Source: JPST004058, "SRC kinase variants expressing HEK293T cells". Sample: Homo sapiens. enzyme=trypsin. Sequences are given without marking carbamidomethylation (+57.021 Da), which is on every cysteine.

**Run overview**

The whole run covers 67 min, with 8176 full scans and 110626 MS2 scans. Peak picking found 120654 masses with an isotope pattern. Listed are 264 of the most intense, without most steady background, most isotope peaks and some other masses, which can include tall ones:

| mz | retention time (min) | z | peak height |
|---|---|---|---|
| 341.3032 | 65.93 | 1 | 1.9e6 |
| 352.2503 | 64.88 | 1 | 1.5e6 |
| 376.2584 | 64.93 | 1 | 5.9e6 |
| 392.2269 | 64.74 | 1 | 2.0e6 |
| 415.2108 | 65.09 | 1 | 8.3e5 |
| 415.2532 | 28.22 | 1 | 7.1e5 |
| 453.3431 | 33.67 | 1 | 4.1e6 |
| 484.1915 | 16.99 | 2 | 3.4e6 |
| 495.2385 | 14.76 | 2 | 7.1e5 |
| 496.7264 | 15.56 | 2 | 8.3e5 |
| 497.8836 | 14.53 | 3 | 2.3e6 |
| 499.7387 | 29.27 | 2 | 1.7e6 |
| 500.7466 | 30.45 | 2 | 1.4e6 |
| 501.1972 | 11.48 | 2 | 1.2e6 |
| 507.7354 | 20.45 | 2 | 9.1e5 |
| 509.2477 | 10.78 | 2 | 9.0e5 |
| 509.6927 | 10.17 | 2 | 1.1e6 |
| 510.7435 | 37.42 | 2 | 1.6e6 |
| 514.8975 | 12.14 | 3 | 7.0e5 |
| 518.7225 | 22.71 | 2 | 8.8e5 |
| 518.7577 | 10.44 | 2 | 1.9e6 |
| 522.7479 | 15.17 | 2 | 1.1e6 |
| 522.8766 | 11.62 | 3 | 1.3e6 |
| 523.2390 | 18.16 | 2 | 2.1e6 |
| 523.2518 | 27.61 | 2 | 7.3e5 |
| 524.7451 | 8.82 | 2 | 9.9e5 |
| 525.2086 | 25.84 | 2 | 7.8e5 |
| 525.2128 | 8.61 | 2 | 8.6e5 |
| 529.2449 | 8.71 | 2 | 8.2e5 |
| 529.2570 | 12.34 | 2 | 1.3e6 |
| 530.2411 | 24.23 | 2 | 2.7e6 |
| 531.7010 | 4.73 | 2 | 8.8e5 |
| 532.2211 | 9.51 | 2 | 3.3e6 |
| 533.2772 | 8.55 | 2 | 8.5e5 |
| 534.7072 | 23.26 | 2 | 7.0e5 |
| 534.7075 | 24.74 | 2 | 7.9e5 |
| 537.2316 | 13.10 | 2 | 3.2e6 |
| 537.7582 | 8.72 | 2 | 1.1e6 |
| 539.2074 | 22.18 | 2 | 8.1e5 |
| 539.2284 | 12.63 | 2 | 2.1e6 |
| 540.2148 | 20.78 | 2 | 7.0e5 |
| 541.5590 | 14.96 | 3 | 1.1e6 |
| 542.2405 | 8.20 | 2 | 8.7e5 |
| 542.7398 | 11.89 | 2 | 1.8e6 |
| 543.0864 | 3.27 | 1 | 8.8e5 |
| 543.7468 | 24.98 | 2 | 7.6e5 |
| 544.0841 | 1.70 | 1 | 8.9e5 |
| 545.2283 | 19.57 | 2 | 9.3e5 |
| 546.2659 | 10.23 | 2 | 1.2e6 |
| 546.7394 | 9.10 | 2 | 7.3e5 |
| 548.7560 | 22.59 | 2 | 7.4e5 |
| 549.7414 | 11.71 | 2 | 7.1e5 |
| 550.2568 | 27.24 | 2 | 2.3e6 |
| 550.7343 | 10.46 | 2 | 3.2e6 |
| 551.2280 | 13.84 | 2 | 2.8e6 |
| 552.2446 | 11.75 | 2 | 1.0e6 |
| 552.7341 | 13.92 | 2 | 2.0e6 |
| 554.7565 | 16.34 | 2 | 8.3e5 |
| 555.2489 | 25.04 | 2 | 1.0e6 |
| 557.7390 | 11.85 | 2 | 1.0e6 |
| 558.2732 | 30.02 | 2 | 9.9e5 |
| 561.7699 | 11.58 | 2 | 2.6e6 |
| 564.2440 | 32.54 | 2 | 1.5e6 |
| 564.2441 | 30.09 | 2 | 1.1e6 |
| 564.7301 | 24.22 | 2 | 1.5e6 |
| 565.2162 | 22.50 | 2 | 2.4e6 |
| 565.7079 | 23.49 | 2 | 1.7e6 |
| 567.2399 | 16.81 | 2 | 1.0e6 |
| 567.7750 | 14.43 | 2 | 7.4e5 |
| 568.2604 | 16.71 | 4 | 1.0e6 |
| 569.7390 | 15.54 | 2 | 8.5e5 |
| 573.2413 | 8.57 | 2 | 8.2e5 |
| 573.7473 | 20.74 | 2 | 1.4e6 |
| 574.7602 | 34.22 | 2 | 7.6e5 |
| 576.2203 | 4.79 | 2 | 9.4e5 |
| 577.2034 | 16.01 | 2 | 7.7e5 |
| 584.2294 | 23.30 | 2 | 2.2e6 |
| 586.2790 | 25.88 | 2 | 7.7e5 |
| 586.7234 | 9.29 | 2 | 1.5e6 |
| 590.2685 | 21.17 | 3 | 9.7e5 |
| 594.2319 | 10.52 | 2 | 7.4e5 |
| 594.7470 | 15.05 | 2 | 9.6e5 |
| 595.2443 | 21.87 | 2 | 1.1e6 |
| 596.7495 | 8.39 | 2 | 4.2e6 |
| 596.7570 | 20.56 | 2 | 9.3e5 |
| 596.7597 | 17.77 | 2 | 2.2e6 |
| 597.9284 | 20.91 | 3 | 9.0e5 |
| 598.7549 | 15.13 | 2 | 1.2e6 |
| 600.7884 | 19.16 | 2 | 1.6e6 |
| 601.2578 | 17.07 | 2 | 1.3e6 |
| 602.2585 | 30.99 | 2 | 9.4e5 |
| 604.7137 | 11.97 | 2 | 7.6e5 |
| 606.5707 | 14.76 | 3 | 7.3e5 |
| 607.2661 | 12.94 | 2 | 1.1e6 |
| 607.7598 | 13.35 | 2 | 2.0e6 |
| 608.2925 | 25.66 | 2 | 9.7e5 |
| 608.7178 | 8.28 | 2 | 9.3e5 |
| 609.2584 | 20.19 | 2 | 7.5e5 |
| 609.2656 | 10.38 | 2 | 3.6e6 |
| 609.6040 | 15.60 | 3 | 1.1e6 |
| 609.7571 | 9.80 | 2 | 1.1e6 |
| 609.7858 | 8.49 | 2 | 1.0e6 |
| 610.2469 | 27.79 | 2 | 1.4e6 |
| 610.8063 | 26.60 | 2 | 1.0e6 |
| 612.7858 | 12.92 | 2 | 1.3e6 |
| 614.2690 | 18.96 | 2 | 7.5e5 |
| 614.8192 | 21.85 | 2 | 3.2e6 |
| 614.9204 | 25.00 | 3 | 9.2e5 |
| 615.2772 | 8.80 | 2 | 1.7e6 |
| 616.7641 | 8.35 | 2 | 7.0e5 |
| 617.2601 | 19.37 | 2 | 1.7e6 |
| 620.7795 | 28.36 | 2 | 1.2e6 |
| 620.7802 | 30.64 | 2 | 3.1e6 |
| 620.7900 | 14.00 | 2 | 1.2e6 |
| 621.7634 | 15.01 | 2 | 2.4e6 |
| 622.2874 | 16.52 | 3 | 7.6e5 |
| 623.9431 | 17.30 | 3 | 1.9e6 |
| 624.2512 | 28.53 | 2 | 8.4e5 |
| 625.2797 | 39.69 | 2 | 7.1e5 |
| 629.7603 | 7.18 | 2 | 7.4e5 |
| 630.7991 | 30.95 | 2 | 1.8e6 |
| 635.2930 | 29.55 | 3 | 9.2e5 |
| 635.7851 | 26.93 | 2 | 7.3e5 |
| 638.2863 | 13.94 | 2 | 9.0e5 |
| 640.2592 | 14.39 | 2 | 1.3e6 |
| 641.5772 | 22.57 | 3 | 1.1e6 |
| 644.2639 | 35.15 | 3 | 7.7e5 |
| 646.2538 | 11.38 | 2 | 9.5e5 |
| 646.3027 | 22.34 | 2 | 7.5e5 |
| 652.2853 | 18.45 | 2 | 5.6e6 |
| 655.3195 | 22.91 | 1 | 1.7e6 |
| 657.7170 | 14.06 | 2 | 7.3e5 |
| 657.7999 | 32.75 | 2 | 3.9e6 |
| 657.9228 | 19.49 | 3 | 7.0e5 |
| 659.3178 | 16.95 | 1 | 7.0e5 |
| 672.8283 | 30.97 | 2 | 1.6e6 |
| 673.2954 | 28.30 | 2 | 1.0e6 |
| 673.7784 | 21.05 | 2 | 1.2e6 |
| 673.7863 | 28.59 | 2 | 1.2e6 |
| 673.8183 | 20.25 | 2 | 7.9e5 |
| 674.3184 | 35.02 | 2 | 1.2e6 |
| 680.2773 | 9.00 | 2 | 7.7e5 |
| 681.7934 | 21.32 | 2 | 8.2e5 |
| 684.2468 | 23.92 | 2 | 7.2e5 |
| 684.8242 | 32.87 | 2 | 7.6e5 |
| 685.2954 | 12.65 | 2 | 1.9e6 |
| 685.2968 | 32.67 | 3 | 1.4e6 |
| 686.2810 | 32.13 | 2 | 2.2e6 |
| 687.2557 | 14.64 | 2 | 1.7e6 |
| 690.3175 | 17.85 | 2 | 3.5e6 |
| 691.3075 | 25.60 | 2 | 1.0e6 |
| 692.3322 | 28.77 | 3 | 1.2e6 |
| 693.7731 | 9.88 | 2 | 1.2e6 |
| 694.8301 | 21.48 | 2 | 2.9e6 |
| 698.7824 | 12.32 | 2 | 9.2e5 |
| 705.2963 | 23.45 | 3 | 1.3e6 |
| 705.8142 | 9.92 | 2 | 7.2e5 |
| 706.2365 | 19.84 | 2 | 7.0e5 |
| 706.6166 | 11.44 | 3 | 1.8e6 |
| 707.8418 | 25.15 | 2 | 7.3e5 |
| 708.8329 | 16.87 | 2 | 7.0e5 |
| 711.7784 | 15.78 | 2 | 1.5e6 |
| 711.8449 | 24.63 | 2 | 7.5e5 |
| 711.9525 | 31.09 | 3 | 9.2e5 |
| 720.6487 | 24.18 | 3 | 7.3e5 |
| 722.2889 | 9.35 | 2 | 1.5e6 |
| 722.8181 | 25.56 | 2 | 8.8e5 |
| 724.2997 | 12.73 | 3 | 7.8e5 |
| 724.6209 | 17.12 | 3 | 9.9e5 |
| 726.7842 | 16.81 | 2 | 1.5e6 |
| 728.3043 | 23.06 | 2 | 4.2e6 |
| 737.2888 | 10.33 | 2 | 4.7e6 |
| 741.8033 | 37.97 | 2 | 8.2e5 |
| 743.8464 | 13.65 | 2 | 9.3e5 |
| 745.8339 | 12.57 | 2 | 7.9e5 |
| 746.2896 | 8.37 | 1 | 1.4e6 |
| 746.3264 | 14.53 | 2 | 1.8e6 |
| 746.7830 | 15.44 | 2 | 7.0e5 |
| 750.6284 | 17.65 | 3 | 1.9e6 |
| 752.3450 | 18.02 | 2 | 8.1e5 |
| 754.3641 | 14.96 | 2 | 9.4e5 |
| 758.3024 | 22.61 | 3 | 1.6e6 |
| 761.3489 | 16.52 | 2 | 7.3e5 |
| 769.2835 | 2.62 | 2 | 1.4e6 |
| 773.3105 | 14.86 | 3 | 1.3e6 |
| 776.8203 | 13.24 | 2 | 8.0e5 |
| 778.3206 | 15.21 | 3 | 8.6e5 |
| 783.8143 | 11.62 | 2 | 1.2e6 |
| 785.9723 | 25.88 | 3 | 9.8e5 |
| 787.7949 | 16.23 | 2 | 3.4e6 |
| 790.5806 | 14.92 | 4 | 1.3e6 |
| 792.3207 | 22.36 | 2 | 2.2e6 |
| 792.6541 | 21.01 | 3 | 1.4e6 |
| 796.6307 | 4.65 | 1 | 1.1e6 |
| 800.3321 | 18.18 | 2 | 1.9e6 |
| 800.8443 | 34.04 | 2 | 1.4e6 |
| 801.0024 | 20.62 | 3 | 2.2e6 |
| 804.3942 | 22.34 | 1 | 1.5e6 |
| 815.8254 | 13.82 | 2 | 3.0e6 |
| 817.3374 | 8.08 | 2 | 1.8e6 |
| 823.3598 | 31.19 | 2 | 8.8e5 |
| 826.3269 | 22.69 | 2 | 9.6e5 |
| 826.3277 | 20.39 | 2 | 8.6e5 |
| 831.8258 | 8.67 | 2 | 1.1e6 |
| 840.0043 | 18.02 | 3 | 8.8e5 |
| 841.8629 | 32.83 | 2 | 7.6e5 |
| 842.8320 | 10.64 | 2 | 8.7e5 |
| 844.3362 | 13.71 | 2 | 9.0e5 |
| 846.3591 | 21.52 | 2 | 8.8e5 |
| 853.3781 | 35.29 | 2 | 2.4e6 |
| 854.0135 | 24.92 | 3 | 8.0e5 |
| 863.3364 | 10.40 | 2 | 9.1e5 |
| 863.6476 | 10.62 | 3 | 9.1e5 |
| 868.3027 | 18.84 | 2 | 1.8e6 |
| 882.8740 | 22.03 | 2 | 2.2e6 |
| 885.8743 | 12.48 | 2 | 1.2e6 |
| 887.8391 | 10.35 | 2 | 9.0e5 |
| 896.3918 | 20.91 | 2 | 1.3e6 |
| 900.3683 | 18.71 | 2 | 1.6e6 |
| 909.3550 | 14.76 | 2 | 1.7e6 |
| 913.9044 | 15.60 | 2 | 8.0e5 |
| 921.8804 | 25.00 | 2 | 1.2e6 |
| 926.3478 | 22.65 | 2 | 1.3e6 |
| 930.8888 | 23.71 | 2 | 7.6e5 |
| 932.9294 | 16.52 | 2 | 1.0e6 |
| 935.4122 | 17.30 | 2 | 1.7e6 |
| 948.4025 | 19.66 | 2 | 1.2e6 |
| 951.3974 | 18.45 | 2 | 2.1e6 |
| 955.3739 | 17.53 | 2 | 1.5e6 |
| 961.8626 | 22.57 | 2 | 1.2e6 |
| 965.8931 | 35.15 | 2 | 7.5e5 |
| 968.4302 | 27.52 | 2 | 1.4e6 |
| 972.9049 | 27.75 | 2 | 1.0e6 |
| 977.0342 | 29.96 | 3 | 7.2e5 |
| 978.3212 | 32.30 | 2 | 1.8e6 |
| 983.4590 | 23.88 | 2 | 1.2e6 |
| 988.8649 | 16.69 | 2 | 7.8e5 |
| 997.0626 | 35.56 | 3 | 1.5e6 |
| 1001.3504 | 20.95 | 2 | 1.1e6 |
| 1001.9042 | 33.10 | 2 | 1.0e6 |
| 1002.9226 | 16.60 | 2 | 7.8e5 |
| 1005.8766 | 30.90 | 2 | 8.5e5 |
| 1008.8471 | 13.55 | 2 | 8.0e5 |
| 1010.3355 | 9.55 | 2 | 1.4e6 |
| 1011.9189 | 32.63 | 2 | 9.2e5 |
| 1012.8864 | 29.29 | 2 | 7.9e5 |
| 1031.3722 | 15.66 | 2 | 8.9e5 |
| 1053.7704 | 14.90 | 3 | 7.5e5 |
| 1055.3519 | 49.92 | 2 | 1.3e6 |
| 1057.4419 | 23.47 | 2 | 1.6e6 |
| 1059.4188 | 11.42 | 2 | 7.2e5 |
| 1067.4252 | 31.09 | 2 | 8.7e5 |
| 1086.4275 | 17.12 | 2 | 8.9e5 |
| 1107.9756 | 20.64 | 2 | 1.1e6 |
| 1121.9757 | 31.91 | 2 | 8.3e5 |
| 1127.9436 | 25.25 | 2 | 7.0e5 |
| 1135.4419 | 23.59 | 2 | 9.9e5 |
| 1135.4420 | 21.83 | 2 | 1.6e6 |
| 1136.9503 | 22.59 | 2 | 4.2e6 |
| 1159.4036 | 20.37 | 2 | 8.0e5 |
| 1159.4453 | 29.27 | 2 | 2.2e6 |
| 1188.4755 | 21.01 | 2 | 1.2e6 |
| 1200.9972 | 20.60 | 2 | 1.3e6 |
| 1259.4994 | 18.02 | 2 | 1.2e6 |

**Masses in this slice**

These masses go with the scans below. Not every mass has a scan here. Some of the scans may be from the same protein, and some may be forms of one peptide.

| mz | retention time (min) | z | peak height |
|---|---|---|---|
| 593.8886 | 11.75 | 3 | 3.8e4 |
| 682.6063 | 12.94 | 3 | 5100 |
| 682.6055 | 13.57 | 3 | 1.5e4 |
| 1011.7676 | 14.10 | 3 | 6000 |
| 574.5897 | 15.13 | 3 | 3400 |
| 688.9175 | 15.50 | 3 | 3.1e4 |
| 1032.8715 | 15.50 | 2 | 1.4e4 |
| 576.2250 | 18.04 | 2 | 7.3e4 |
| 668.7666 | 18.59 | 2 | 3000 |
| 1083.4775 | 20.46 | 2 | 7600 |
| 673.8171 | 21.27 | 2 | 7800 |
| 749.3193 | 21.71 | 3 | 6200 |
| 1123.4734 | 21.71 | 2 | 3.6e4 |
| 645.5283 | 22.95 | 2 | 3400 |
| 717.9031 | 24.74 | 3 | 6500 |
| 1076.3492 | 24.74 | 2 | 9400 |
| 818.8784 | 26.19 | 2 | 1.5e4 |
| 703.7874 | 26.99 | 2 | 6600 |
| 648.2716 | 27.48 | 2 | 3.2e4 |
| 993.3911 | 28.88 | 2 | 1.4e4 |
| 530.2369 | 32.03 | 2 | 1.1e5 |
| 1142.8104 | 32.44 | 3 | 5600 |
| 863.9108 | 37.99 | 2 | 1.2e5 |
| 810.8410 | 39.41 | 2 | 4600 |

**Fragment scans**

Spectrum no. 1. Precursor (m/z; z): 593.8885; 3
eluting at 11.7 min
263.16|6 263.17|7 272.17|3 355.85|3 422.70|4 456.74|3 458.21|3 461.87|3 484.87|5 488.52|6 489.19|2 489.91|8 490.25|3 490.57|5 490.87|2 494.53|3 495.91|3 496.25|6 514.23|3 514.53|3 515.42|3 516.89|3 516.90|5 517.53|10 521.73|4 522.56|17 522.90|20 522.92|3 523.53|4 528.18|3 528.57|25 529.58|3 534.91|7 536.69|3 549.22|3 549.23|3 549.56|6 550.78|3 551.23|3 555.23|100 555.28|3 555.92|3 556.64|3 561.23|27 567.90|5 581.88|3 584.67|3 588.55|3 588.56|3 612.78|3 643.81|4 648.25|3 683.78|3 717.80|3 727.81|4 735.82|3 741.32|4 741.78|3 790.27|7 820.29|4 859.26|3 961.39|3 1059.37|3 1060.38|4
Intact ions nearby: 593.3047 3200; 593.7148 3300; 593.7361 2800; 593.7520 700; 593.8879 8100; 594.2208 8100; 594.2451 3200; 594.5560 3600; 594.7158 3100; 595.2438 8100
Explained peaks:
| m/z | ion |
|---|---|
| 272.17 | y2 +PR |
| 263.16 | y4++ +PR |
| 790.27 | y12++ |
| 820.29 | b7 |
| 536.69 | y8-NH3++ |
| 648.25 | y10-H3PO4++ |
| 561.23 | prec-H3PO4+++ |
Best candidate: LSGEHS[Phospho]ESS[Phospho]T[Phospho]PRPR (0.20) / LSGEHS[Phospho]ES[Phospho]ST[Phospho]PRPR (0.20) / LSGEHS[Phospho]ES[Phospho]S[Phospho]TPRPR (0.10)
These differ only in where the modification sits.
Source protein: Pogo transposable element with ZNF domain (POGZ, Q7Z3K3), if the peptide is right

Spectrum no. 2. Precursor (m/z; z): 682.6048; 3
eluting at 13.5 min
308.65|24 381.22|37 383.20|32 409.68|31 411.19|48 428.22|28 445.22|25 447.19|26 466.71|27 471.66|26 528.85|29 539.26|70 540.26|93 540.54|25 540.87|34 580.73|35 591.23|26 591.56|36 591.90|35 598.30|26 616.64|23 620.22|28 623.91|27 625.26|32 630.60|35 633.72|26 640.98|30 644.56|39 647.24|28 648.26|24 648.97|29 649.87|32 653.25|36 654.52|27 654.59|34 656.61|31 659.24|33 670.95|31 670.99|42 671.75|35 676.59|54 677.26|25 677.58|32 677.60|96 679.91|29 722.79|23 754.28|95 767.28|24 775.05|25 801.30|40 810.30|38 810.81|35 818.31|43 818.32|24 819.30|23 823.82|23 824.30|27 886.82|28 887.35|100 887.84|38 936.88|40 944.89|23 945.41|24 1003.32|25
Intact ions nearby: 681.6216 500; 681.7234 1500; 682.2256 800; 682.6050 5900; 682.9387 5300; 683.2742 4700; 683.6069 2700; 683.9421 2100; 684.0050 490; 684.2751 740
Explained peaks:
| m/z | ion |
|---|---|
| 381.22 | y3 +AYK |
| 633.72 | y9++ |
| 754.28 | y12++ +PGS |
| 818.31 | y13++ +Q |
| 886.82 | y14++ +H |
| 591.56 | y14+++ |
| 411.19 | b4 |
| 539.26 | b5 +Q |
| 580.73 | b10++ |
| 824.30 | b14-H2O++ |
| 383.20 | a4 |
| 676.59 | prec-H2O+++ |
Best candidate: SSVHQPGSHY[Phospho]CQGCAYK (0.90)
Source protein: Cysteine-rich PDZ-binding protein (CRIPT, Q9P021)

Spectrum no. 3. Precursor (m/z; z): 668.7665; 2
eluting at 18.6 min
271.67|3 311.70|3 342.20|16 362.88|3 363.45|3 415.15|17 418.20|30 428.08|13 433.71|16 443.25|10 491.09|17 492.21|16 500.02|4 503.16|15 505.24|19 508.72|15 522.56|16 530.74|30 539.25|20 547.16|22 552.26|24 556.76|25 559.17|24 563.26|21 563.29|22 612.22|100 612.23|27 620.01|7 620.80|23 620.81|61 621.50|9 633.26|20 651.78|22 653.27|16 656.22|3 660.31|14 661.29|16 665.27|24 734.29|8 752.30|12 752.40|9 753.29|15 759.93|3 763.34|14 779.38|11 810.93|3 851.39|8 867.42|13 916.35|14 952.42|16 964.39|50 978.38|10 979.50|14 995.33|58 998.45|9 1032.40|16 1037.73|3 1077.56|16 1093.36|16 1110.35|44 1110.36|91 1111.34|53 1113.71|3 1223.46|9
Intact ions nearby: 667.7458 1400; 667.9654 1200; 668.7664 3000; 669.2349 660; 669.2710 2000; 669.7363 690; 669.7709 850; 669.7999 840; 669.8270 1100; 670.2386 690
Explained peaks:
| m/z | ion |
|---|---|
| 418.20 | y3 +QDR |
| 505.24 | y4 +S |
| 665.27 | y5 +C |
| 752.30 | y6 +S |
| 995.33 | y7 +Y[Phospho] |
| 1110.36 | y8 +D |
| 1223.46 | y9 +L |
| 612.22 | y9++ |
| 342.20 | b3 +ILD |
| 734.29 | y6-H2O |
| 547.16 | y8-NH3++ |
| 559.17 | int LDY[Phospho]S |
Best candidate: ILDY[Phospho]SCSQDR (0.98)
Source protein: Ubiquitin carboxyl-terminal hydrolase 9X (USP9X, Q93008) (or a close relative)

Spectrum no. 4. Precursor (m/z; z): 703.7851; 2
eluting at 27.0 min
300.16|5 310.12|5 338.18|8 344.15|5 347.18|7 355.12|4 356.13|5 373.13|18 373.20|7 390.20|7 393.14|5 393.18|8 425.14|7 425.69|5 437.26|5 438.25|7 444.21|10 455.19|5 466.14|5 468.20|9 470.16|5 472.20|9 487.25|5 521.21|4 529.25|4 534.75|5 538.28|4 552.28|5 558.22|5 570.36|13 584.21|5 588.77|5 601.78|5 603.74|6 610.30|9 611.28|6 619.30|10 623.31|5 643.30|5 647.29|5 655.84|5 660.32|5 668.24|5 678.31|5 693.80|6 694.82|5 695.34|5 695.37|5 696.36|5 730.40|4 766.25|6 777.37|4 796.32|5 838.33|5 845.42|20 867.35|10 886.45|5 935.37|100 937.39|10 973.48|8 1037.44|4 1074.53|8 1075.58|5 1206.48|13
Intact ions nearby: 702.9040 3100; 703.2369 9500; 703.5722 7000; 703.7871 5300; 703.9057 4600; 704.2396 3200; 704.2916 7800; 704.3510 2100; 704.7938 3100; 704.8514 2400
Explained peaks:
| m/z | ion |
|---|---|
| 623.31 | y6 |
| 300.16 | b3 +LEG |
Best candidate: LEGDAT[Phospho]DGSFANK via the M+2 peak (0.30) / LEGDAT[Phospho]DGSFAN[Deamidated]K via the M+1 peak (0.10)
Either deamidation, or the instrument picked a heavier isotope.
Source protein: Myomegalin (PDE4DIP, Q5VU43), if the peptide is right

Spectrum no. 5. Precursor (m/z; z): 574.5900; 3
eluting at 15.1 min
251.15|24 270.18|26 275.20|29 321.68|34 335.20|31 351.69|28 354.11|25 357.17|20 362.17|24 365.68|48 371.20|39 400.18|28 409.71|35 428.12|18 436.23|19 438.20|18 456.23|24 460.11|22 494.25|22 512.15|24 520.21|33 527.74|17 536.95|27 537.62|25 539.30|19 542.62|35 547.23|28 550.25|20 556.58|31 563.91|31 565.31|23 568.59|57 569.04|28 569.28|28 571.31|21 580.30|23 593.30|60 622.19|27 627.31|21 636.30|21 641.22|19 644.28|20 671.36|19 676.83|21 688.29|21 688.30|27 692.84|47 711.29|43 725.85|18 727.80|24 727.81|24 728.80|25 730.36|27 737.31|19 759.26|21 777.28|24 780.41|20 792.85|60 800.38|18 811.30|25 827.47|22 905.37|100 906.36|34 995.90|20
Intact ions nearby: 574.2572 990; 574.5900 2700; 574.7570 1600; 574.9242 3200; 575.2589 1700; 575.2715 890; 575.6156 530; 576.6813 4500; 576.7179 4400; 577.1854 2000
Explained peaks:
| m/z | ion |
|---|---|
| 436.23 | y4 |
| 905.37 | y7 +PY[Phospho]E |
| 792.85 | y13++ |
| 251.15 | b2 +HL |
| 593.30 | b5 +ENV |
| 730.36 | b6 +H |
| 365.68 | b6++ |
| 727.80 | y12-NH3++ |
| 357.17 | b6-NH3++ |
| 800.38 | b7-NH3 |
| 728.80 | b12-H2O++ |
| 565.31 | a5 |
| 568.59 | prec-H2O+++ |
| 428.12 | int SPY[Phospho] |
| 460.11 | int Y[Phospho]ES |
| 759.26 | int PY[Phospho]ESTT |
Best candidate: HLENVHSPY[Phospho]ESTTK (0.50)
Source protein: Pogo transposable element with ZNF domain (POGZ, Q7Z3K3), if the peptide is right

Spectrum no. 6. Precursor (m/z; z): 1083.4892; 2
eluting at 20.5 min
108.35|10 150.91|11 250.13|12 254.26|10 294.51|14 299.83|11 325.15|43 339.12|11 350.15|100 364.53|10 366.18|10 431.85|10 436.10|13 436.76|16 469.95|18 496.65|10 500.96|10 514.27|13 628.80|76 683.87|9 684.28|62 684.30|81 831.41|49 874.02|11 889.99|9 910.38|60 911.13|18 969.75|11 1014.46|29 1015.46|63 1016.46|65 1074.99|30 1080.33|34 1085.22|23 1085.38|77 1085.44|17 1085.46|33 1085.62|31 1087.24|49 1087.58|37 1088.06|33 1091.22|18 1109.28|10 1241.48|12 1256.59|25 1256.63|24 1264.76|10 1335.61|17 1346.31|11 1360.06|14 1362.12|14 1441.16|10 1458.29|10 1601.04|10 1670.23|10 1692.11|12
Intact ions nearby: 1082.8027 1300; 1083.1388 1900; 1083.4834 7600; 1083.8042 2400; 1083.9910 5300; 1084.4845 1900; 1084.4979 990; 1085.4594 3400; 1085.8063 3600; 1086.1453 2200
Explained peaks:
| m/z | ion |
|---|---|
| 831.41 | y9 |
| 1256.59 | y14 |
| 628.80 | y14++ |
| 684.30 | b8 |
| 910.38 | b10 +PE |
| 1335.61 | b15 |
| 1074.99 | prec-NH3++ |
Best candidate: GPGASGEQPEPGEAAAGGAAEEAR (0.60)
Source protein: Golgi resident protein GCP60 (ACBD3, Q9H3P7), if the peptide is right

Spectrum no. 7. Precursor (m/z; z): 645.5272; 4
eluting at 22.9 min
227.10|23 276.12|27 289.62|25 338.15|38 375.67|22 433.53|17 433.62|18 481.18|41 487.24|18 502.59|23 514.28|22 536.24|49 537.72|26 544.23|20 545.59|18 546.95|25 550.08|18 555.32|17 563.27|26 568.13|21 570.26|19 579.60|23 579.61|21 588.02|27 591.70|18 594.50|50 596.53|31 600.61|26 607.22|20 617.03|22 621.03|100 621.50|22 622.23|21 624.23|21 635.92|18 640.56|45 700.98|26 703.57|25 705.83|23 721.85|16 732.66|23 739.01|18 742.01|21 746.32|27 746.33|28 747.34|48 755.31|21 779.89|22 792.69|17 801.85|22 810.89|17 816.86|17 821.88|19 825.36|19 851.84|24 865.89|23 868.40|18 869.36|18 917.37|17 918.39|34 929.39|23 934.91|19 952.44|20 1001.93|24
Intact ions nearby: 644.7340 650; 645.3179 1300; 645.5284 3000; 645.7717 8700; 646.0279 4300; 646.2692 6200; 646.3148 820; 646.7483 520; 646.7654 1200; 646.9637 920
Explained peaks: none
Best candidate: no confident match

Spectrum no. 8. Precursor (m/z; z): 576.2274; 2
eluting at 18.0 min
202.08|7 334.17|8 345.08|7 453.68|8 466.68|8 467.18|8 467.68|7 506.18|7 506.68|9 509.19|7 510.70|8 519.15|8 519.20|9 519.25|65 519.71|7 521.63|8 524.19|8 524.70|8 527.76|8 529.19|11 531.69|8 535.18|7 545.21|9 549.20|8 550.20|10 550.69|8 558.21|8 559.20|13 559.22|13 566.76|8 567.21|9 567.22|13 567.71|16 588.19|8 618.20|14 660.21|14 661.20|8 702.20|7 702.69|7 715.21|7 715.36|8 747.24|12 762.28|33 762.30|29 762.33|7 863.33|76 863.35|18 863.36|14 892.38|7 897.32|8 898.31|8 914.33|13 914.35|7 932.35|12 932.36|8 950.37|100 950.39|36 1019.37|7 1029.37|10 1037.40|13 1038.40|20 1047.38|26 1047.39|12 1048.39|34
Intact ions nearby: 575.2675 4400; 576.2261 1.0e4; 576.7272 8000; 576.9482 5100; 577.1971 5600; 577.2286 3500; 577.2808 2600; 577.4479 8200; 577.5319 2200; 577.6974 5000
Explained peaks:
| m/z | ion |
|---|---|
| 519.25 | y4 |
| 762.28 | y5 +Y[Phospho] |
| 863.33 | y6 +T |
| 950.37 | y7 +S |
| 1037.40 | y8 +S |
| 519.20 | y8++ |
| 202.08 | b2 +NS |
| 932.35 | y7-H2O |
| 466.68 | y7-H2O++ |
| 567.22 | prec-H2O++ |
| 567.71 | prec-NH3++ |
| 618.20 | int STY[Phospho]W |
| 467.18 | y7-H2O++ isotope |
Best candidate: NSSTY[Phospho]WEGK (0.99)
Source protein: Threonine--tRNA ligase 1, cytoplasmic (TARS1, P26639)

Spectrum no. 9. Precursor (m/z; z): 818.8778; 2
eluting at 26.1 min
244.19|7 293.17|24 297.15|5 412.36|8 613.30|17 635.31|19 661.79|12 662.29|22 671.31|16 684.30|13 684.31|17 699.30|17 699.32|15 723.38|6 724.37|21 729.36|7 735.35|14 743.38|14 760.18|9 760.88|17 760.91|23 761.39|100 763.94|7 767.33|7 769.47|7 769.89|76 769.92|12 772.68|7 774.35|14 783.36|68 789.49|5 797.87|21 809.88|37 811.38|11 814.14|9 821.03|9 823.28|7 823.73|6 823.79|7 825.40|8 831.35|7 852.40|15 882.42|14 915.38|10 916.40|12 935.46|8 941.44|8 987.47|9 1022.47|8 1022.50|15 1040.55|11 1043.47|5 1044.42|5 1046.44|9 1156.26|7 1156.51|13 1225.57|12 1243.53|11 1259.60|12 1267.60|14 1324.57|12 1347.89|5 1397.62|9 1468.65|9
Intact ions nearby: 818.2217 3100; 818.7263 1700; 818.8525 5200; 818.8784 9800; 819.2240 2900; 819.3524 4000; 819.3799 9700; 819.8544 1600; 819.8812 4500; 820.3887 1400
Explained peaks:
| m/z | ion |
|---|---|
| 684.30 | y6 |
| 1156.51 | y10 |
| 1243.53 | y11 +S |
| 1397.62 | y13 +GP |
| 699.32 | y13++ |
| 1468.65 | y14 +A |
| 783.36 | y15++ +P |
| 297.15 | b4 |
| 723.38 | b8 |
| 852.40 | b9 +E |
| 767.33 | y7-H2O |
| 661.79 | y12-H2O++ |
| 662.29 | y12-NH3++ |
| 774.35 | y15-H2O++ |
| 935.46 | b10-H2O |
| 1022.47 | b11-H2O |
| 769.89 | prec-H3PO4++ |
| 809.88 | prec-H2O++ |
Best candidate: APAGPSLEETSVSS[Phospho]PK (0.70) / APAGPSLEETSVS[Phospho]SPK (0.20) / APAGPSLEETS[Phospho]VSSPK (0.05)
These differ only in where the modification sits.
Source protein: HEAT repeat-containing protein 6 (HEATR6, Q6AI08)

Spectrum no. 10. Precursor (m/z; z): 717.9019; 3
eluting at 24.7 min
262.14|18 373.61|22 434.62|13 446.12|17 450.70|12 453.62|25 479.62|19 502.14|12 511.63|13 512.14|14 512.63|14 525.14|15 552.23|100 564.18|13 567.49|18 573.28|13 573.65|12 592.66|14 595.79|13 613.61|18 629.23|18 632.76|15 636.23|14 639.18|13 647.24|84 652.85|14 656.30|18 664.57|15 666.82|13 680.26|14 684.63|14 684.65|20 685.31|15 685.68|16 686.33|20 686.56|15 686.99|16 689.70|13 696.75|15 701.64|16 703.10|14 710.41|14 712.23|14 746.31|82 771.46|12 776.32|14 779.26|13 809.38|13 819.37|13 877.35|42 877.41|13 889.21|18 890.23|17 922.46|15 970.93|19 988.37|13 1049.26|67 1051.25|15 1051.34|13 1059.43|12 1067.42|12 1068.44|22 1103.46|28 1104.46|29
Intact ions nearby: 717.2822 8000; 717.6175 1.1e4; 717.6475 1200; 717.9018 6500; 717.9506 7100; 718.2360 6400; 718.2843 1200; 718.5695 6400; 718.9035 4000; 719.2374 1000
Explained peaks:
| m/z | ion |
|---|---|
| 647.24 | y4 |
| 746.31 | y5 +V |
| 877.35 | y6 +M |
| 1103.46 | y8 +PE |
| 552.23 | y8++ |
| 889.21 | b6 |
| 1049.26 | b7 +C |
| 525.14 | b7++ |
| 573.65 | b8++ +P |
| 629.23 | y4-H2O |
| 988.37 | y7-H2O |
| 712.23 | prec-NH3+++ |
| 1104.46 | y8 isotope |
Best candidate: GHMCY[Phospho]CCPEMVEY[Phospho]QK (0.90)
Source protein: Pogo transposable element with ZNF domain (POGZ, Q7Z3K3)

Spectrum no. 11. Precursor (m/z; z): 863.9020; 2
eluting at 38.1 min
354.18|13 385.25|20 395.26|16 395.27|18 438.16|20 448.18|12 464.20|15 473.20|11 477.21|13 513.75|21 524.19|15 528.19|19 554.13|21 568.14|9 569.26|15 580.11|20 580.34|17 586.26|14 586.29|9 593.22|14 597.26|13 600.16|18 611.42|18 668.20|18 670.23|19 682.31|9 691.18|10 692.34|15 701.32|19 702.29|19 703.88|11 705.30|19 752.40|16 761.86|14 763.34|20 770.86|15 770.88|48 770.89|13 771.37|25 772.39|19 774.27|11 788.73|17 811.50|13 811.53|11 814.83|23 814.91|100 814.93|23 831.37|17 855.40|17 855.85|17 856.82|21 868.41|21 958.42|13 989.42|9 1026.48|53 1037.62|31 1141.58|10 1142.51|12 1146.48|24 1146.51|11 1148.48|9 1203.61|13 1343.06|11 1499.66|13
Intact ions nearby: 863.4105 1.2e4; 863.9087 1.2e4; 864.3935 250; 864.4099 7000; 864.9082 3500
Explained peaks:
| m/z | ion |
|---|---|
| 385.25 | y3 +LPR |
| 611.42 | y5 +LL |
| 811.50 | y7 +EA |
| 1203.61 | y10 +S[Phospho]PQ |
| 1499.66 | y12 +S[Phospho]E |
| 524.19 | b4 |
| 691.18 | b5 +S[Phospho] |
| 814.91 | prec-H3PO4++ |
Best candidate: ARS[Phospho]ES[Phospho]PQEALLLPR (0.90)
Source protein: Sterile alpha motif domain-containing protein 11 (SAMD11, Q96NU1)

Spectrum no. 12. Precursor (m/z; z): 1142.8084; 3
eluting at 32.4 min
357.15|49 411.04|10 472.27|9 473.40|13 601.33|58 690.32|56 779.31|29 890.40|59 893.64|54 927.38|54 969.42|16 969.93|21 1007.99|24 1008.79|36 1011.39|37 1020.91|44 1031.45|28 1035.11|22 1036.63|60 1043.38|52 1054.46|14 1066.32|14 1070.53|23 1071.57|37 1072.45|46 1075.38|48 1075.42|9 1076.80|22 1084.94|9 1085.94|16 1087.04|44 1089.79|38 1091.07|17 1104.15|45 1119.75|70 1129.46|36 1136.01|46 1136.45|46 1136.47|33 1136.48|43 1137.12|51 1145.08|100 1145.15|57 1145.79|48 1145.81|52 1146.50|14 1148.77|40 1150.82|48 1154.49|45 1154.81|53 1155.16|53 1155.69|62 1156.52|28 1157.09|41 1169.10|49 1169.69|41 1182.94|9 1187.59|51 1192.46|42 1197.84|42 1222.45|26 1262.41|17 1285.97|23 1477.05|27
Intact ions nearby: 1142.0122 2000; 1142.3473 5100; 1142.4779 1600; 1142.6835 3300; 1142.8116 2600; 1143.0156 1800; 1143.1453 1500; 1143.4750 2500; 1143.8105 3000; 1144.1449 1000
Explained peaks: none
Best candidate: unknown

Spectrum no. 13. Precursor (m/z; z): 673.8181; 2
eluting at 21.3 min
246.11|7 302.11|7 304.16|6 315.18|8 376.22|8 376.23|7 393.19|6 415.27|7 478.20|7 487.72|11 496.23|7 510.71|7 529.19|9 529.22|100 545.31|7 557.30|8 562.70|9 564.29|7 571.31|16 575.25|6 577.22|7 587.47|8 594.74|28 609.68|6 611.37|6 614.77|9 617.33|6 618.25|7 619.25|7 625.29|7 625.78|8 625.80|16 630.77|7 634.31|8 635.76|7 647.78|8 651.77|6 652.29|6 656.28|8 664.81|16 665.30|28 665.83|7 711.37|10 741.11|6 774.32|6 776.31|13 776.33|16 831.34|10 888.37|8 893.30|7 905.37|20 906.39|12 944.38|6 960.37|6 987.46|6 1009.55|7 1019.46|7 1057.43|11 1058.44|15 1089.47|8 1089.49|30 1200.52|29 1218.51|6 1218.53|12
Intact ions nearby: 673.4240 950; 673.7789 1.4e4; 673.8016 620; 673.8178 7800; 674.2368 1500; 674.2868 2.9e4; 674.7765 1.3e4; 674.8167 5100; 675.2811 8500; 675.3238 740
Explained peaks:
| m/z | ion |
|---|---|
| 618.25 | y4 |
| 776.33 | y6 +GT |
| 905.37 | y7 +E |
| 1089.49 | y9 +AI |
| 1218.53 | y10 +E |
| 571.31 | b5 |
| 1200.52 | b10 |
| 711.37 | b7-H2O |
| 478.20 | b8-NH3++ |
| 664.81 | prec-H2O++ |
| 665.30 | prec-NH3++ |
Best candidate: KEAIEGTY[Phospho]IDK (0.99)
Source protein: Small ribosomal subunit protein uS17 (RPS11, P62280)

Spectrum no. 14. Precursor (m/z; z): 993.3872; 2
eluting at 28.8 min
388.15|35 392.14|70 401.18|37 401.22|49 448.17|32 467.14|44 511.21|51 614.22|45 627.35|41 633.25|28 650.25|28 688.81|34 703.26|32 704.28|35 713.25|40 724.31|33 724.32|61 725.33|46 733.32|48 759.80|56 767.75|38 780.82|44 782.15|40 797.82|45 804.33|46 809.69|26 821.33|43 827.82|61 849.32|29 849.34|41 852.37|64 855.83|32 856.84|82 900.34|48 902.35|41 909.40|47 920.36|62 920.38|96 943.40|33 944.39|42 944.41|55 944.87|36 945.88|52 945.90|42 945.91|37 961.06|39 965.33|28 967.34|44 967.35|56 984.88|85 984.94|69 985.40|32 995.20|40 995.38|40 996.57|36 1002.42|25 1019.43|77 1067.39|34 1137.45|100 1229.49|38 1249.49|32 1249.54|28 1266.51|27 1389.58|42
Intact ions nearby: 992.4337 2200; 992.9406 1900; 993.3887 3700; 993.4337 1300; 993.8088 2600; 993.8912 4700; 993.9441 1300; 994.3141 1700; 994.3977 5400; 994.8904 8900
Explained peaks:
| m/z | ion |
|---|---|
| 401.18 | y4 |
| 724.32 | y6 +WH |
| 967.35 | y7 +Y[Phospho] |
| 1137.45 | y9 +AV |
| 633.25 | y10++ +Q |
| 797.82 | y13++ +EEA |
| 392.14 | b3 +FED |
| 849.32 | b7 |
| 920.36 | b8 +A |
| 1019.43 | b9 +V |
| 703.26 | b6-H2O |
| 902.35 | b8-H2O |
| 1002.42 | b9-NH3 |
| 827.82 | b13-H2O++ |
| 821.33 | a7 |
| 944.41 | prec-H3PO4++ |
| 984.88 | prec-NH3++ |
Best candidate: FEDEEAQAVY[Phospho]WHSSAH (0.80)
Source protein: Threonine--tRNA ligase 1, cytoplasmic (TARS1, P26639), if the peptide is right

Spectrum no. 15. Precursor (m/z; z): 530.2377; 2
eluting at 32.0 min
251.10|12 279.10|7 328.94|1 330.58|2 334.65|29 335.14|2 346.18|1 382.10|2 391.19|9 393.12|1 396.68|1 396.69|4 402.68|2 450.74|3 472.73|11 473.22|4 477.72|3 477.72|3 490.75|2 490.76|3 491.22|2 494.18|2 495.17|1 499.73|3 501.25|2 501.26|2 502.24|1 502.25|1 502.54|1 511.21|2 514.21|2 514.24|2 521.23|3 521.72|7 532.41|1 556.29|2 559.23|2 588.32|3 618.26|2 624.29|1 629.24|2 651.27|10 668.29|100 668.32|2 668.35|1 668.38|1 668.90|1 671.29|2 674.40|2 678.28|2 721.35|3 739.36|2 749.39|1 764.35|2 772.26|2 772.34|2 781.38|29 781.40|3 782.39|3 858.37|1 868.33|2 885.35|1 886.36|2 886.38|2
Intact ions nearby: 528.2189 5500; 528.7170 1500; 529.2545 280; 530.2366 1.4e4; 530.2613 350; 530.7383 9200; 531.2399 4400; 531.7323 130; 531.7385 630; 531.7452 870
Explained peaks:
| m/z | ion |
|---|---|
| 668.29 | y4 |
| 334.65 | y4++ |
| 781.38 | y5 +L |
| 391.19 | y5++ |
| 472.73 | y6++ +Y |
| 279.10 | b2 +DY |
| 772.26 | b5 +LHY[Phospho] |
| 885.35 | b6 +I |
| 514.21 | y3-NH3 |
| 651.27 | y4-NH3 |
| 764.35 | y5-NH3 |
| 251.10 | a2 |
| 521.23 | prec-H2O++ |
| 521.72 | prec-NH3++ |
| 494.18 | int LHY[Phospho] |
Best candidate: DYLHY[Phospho]IR (0.99)
Source protein: Small ribosomal subunit protein uS17 (RPS11, P62280)

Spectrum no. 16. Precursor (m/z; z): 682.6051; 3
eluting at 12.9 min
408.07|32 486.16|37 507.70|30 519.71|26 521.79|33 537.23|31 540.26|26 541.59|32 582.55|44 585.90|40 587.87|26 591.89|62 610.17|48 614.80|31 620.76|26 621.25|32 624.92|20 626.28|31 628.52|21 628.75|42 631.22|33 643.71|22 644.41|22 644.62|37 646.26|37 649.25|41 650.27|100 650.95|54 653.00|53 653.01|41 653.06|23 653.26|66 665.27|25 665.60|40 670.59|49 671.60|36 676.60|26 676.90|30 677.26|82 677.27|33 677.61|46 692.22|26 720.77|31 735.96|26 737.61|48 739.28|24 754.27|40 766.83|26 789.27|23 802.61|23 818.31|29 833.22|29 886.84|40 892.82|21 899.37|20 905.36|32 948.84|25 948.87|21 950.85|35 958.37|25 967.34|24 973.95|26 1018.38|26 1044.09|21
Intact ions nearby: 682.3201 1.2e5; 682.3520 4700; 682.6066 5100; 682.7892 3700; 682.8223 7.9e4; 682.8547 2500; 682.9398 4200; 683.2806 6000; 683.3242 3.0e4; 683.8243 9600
Same precursor as scan 2. A modification may sit on another residue here, which would move the fragments between the two sites. Recurring here: scan 2's y12++, y13++ and y14++.
Explained peaks:
| m/z | ion |
|---|---|
| 754.27 | y12++ |
| 818.31 | y13++ +Q |
| 886.84 | y14++ +H |
| 620.76 | b11++ |
| 789.27 | y6-NH3 |
| 676.60 | prec-H2O+++ |
Best candidate: SSVHQPGSHYCQGCAY[Phospho]K (0.65) / SSVHQPGSHY[Phospho]CQGCAYK (0.25)
These differ only in where the modification sits.
Source protein: Cysteine-rich PDZ-binding protein (CRIPT, Q9P021)

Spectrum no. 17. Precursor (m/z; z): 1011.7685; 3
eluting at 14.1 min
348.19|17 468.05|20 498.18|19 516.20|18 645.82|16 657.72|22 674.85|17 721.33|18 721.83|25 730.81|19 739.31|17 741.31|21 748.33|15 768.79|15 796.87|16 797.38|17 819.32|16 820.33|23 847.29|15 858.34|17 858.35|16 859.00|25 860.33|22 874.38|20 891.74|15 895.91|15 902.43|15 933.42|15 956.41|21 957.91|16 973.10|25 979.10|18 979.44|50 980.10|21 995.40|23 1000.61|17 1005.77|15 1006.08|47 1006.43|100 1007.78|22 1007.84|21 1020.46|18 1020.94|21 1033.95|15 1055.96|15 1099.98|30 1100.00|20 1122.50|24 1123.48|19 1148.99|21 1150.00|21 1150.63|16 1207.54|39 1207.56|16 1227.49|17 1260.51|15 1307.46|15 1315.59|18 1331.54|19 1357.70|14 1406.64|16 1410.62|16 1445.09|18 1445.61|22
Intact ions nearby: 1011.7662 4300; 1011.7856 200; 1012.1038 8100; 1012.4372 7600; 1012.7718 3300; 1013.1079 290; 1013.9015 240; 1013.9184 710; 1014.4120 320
Explained peaks:
| m/z | ion |
|---|---|
| 739.31 | y7 |
| 1227.49 | y12 |
| 858.34 | y17++ |
| 956.41 | y19++ +PV |
| 1020.46 | y20++ +K |
| 1055.96 | y21++ +A |
| 1122.50 | b11 |
| 516.20 | b5-H2O |
| 819.32 | b8-NH3 |
| 979.10 | prec-H3PO4+++ |
| 1005.77 | prec-H2O+++ |
| 1006.08 | prec-NH3+++ |
| 979.44 | prec-H3PO4+++ isotope |
Best candidate: ESSTESSQSAKPVSGQDTSGNTEGS[Phospho]PAAEK (0.55)
Source protein: Chloride channel CLIC-like protein 1 (CLCC1, Q96S66), if the peptide is right

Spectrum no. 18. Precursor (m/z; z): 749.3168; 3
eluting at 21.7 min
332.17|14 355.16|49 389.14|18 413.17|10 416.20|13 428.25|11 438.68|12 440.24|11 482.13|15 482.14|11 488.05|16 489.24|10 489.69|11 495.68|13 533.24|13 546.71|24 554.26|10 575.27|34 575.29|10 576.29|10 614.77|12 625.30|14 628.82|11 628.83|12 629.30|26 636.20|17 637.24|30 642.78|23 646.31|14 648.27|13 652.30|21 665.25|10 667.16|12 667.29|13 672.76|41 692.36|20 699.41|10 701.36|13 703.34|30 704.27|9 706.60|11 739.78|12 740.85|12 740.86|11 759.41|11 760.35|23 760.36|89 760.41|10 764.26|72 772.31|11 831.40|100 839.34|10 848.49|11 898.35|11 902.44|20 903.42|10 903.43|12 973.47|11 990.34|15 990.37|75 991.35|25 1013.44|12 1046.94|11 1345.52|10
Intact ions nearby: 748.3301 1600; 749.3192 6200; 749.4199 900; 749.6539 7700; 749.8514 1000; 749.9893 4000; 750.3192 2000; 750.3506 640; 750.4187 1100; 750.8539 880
Explained peaks:
| m/z | ion |
|---|---|
| 575.27 | y5 |
| 646.31 | y6 +A |
| 703.34 | y7 +G |
| 760.36 | y8 +G |
| 831.40 | y9 +A |
| 416.20 | y9++ |
| 902.44 | y10 +A |
| 973.47 | y11 +A |
| 636.20 | b7 |
| 764.26 | b8 +Q |
| 990.37 | b10 +PE |
| 629.30 | y6-NH3 |
| 413.17 | int EPGE |
Best candidate: GPGAS[Phospho]GEQPEPGEAAAGGAAEEAR (0.90)
Source protein: Golgi resident protein GCP60 (ACBD3, Q9H3P7)

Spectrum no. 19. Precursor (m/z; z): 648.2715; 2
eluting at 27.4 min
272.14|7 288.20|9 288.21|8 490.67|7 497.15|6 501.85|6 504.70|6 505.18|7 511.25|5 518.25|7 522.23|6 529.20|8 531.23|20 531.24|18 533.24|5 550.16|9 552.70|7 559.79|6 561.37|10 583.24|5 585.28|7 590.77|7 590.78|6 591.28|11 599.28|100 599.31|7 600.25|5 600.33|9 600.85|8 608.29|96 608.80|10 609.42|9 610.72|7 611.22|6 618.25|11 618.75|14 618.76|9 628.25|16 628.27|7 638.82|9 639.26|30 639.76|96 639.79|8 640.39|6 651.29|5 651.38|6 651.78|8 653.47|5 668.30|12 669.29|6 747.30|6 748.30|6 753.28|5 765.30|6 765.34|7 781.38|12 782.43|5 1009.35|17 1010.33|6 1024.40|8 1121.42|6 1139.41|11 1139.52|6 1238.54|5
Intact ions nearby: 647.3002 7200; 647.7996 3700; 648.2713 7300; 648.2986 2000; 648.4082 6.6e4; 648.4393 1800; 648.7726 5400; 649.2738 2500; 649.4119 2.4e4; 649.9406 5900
Relative to scan 15, the neutral mass is about 236.07 Da heavier. The peaks in common include scan 15's y4 and y5. Moved by the same mass: scan 15's b6 to 1121.42 (b7 here).
Explained peaks:
| m/z | ion |
|---|---|
| 288.20 | y2 +IR |
| 531.23 | y3 +Y[Phospho] |
| 668.30 | y4 +H |
| 781.38 | y5 +L |
| 1024.40 | y6 +Y[Phospho] |
| 1139.41 | y7 +D |
| 272.14 | b2 +RD |
| 628.25 | b4 +Y[Phospho]L |
| 765.30 | b5 +H |
| 1121.42 | b7 +Y[Phospho]I |
| 497.15 | b3-H2O |
| 611.22 | b4-NH3 |
| 747.30 | b5-H2O |
| 552.70 | b7-NH3++ |
| 600.25 | a4 |
| 599.28 | prec-H3PO4++ |
| 639.26 | prec-H2O++ |
| 639.76 | prec-NH3++ |
Best candidate: RDY[Phospho]LHY[Phospho]IR (0.99)
Source protein: Small ribosomal subunit protein uS17 (RPS11, P62280)

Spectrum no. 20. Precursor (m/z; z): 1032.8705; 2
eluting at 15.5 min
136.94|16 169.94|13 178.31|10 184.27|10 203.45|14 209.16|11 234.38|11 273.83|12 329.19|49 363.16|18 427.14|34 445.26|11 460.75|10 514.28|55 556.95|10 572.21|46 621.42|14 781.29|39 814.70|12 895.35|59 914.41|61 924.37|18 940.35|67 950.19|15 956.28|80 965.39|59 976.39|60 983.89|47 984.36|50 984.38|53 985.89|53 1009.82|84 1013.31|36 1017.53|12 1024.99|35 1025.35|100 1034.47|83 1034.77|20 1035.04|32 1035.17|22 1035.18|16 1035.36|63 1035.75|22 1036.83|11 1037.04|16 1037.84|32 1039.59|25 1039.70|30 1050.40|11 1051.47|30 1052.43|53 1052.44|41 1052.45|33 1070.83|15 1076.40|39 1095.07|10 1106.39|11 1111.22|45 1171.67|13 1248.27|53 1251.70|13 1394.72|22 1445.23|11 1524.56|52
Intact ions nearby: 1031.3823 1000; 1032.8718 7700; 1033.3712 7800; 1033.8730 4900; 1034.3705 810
Explained peaks:
| m/z | ion |
|---|---|
| 329.19 | y3 +PGR |
| 924.37 | y7 |
| 1052.43 | y9 +AG |
| 895.35 | y14++ |
| 1013.31 | b7 |
| 983.89 | prec-H3PO4++ |
Best candidate: DCHEEVY[Phospho]AGSHQY[Phospho]PGR (0.85)
Source protein: Golgi resident protein GCP60 (ACBD3, Q9H3P7)

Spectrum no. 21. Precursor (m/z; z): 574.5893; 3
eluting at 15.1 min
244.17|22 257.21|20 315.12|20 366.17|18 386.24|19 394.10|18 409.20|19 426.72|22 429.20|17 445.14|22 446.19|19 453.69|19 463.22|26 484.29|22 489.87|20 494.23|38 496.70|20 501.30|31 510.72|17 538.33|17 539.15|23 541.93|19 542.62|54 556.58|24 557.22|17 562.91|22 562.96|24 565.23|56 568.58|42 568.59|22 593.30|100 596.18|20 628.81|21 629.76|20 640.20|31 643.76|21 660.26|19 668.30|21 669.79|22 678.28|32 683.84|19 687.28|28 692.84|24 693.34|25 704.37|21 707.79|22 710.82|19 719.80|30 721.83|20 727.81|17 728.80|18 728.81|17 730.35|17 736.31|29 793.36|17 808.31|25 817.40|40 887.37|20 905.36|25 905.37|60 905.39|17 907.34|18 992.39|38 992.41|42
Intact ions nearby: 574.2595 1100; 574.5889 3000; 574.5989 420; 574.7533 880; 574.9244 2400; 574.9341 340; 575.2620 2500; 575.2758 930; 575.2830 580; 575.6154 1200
Explained peaks:
| m/z | ion |
|---|---|
| 808.31 | y6 |
| 905.37 | y7 +P |
| 992.39 | y8 +S |
| 496.70 | y8++ |
| 565.23 | y9++ +H |
| 736.31 | y12++ +ENV |
| 494.23 | b4 |
| 593.30 | b5 +V |
| 730.35 | b6 +H |
| 817.40 | b7 +S |
| 409.20 | b7++ |
| 643.76 | b10++ +PY[Phospho]E |
| 687.28 | b11++ +S |
| 887.37 | y7-H2O |
| 678.28 | b11-H2O++ |
| 728.80 | b12-H2O++ |
| 541.93 | prec-H3PO4+++ |
| 568.58 | prec-H2O+++ |
Best candidate: HLENVHSPY[Phospho]ESTTK (0.99)
Source protein: Pogo transposable element with ZNF domain (POGZ, Q7Z3K3)

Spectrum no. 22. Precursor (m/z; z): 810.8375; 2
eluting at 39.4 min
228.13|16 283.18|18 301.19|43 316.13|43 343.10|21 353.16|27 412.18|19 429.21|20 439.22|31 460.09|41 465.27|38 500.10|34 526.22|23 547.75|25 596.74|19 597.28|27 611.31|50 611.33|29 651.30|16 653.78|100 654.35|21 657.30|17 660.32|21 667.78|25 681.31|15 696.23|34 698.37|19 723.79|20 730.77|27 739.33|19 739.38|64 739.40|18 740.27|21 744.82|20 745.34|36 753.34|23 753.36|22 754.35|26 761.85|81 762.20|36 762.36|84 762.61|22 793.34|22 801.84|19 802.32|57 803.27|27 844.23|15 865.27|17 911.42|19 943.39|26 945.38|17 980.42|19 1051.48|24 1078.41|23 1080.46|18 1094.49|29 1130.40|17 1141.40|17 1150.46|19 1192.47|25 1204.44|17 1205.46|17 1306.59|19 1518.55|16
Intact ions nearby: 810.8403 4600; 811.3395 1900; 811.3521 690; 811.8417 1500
Explained peaks:
| m/z | ion |
|---|---|
| 301.19 | y3 +GPK |
| 611.31 | y5 +FY |
| 739.38 | y7 +GA |
| 911.42 | y9 +GD |
| 1078.41 | y10 +S[Phospho] |
| 1192.47 | y11 +N |
| 596.74 | y11++ |
| 316.13 | b2 +WE |
| 429.21 | b3 +L |
| 1094.49 | y11-H3PO4 |
| 547.75 | y11-H3PO4++ |
| 526.22 | b4-NH3 |
| 865.27 | b7-NH3 |
| 761.85 | prec-H3PO4++ |
| 801.84 | prec-H2O++ |
| 802.32 | prec-NH3++ |
| 762.36 | prec-H3PO4++ isotope |
Best candidate: WELNS[Phospho]GDGAFYGPK (0.99)
Source protein: Threonine--tRNA ligase 1, cytoplasmic (TARS1, P26639)

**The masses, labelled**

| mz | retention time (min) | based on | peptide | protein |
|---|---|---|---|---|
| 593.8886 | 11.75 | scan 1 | LSGEHS[Phospho]ESS[Phospho]T[Phospho]PRPR (only a guess) | POGZ, if the peptide is right |
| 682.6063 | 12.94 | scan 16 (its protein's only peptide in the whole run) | SSVHQPGSHYCQGCAY[Phospho]K (site uncertain) | CRIPT (rests on one peptide) |
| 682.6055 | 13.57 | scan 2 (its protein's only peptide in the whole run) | SSVHQPGSHY[Phospho]CQGCAYK | CRIPT (rests on one peptide) |
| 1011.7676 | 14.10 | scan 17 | ESSTESSQSAKPVSGQDTSGNTEGS[Phospho]PAAEK (uncertain) | CLCC1, if the peptide is right |
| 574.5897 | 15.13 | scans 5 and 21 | HLENVHSPY[Phospho]ESTTK | POGZ |
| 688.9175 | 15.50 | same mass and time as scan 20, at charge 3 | DCHEEVY[Phospho]AGSHQY[Phospho]PGR | ACBD3 |
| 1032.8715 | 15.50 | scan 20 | DCHEEVY[Phospho]AGSHQY[Phospho]PGR | ACBD3 |
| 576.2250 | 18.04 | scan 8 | NSSTY[Phospho]WEGK | TARS1 |
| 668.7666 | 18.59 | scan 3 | ILDY[Phospho]SCSQDR | USP9X (or a close relative) |
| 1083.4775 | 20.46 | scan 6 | GPGASGEQPEPGEAAAGGAAEEAR (uncertain) | ACBD3, if the peptide is right |
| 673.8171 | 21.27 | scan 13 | KEAIEGTY[Phospho]IDK | RPS11 |
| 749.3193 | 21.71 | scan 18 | GPGAS[Phospho]GEQPEPGEAAAGGAAEEAR | ACBD3 |
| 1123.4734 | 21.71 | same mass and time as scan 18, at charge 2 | GPGAS[Phospho]GEQPEPGEAAAGGAAEEAR | ACBD3 |
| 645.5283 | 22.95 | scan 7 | no label | - |
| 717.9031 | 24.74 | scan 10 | GHMCY[Phospho]CCPEMVEY[Phospho]QK | POGZ |
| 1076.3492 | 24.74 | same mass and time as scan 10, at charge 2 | GHMCY[Phospho]CCPEMVEY[Phospho]QK | POGZ |
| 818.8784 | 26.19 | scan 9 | APAGPSLEETSVSS[Phospho]PK (site uncertain) | HEATR6 |
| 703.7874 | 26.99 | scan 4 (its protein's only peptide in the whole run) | LEGDAT[Phospho]DGSFANK via the M+2 peak (only a guess) | PDE4DIP, if the peptide is right (rests on one peptide) |
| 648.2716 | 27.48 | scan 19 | RDY[Phospho]LHY[Phospho]IR | RPS11 |
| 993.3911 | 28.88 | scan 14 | FEDEEAQAVY[Phospho]WHSSAH (uncertain) | TARS1, if the peptide is right |
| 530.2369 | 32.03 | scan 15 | DYLHY[Phospho]IR | RPS11 |
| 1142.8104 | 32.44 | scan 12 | no label | - |
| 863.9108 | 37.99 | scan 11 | ARS[Phospho]ES[Phospho]PQEALLLPR | SAMD11 |
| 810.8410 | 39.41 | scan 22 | WELNS[Phospho]GDGAFYGPK | TARS1 |

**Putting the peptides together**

- Scans 8 and 22: 2 peptides of Threonine--tRNA ligase 1, cytoplasmic (TARS1, P26639). These scans cover residues 280-288 and 530-543 of its 723 residues. Scan 14 may belong here too.
- Scans 10 and 21: 2 peptides of Pogo transposable element with ZNF domain (POGZ, Q7Z3K3). These scans cover residues 392-406 and 548-561 of its 1410 residues. Scans 1 and 5 may belong here too.
- Scans 13, 15 and 19: 3 peptides of Small ribosomal subunit protein uS17 (RPS11, P62280). These scans cover residues 48-58 and 90-97 of its 158 residues.
- Scans 18 and 20: 2 peptides of Golgi resident protein GCP60 (ACBD3, Q9H3P7). These scans cover residues 50-73 and 486-501 of its 528 residues. Scan 6 may belong here too.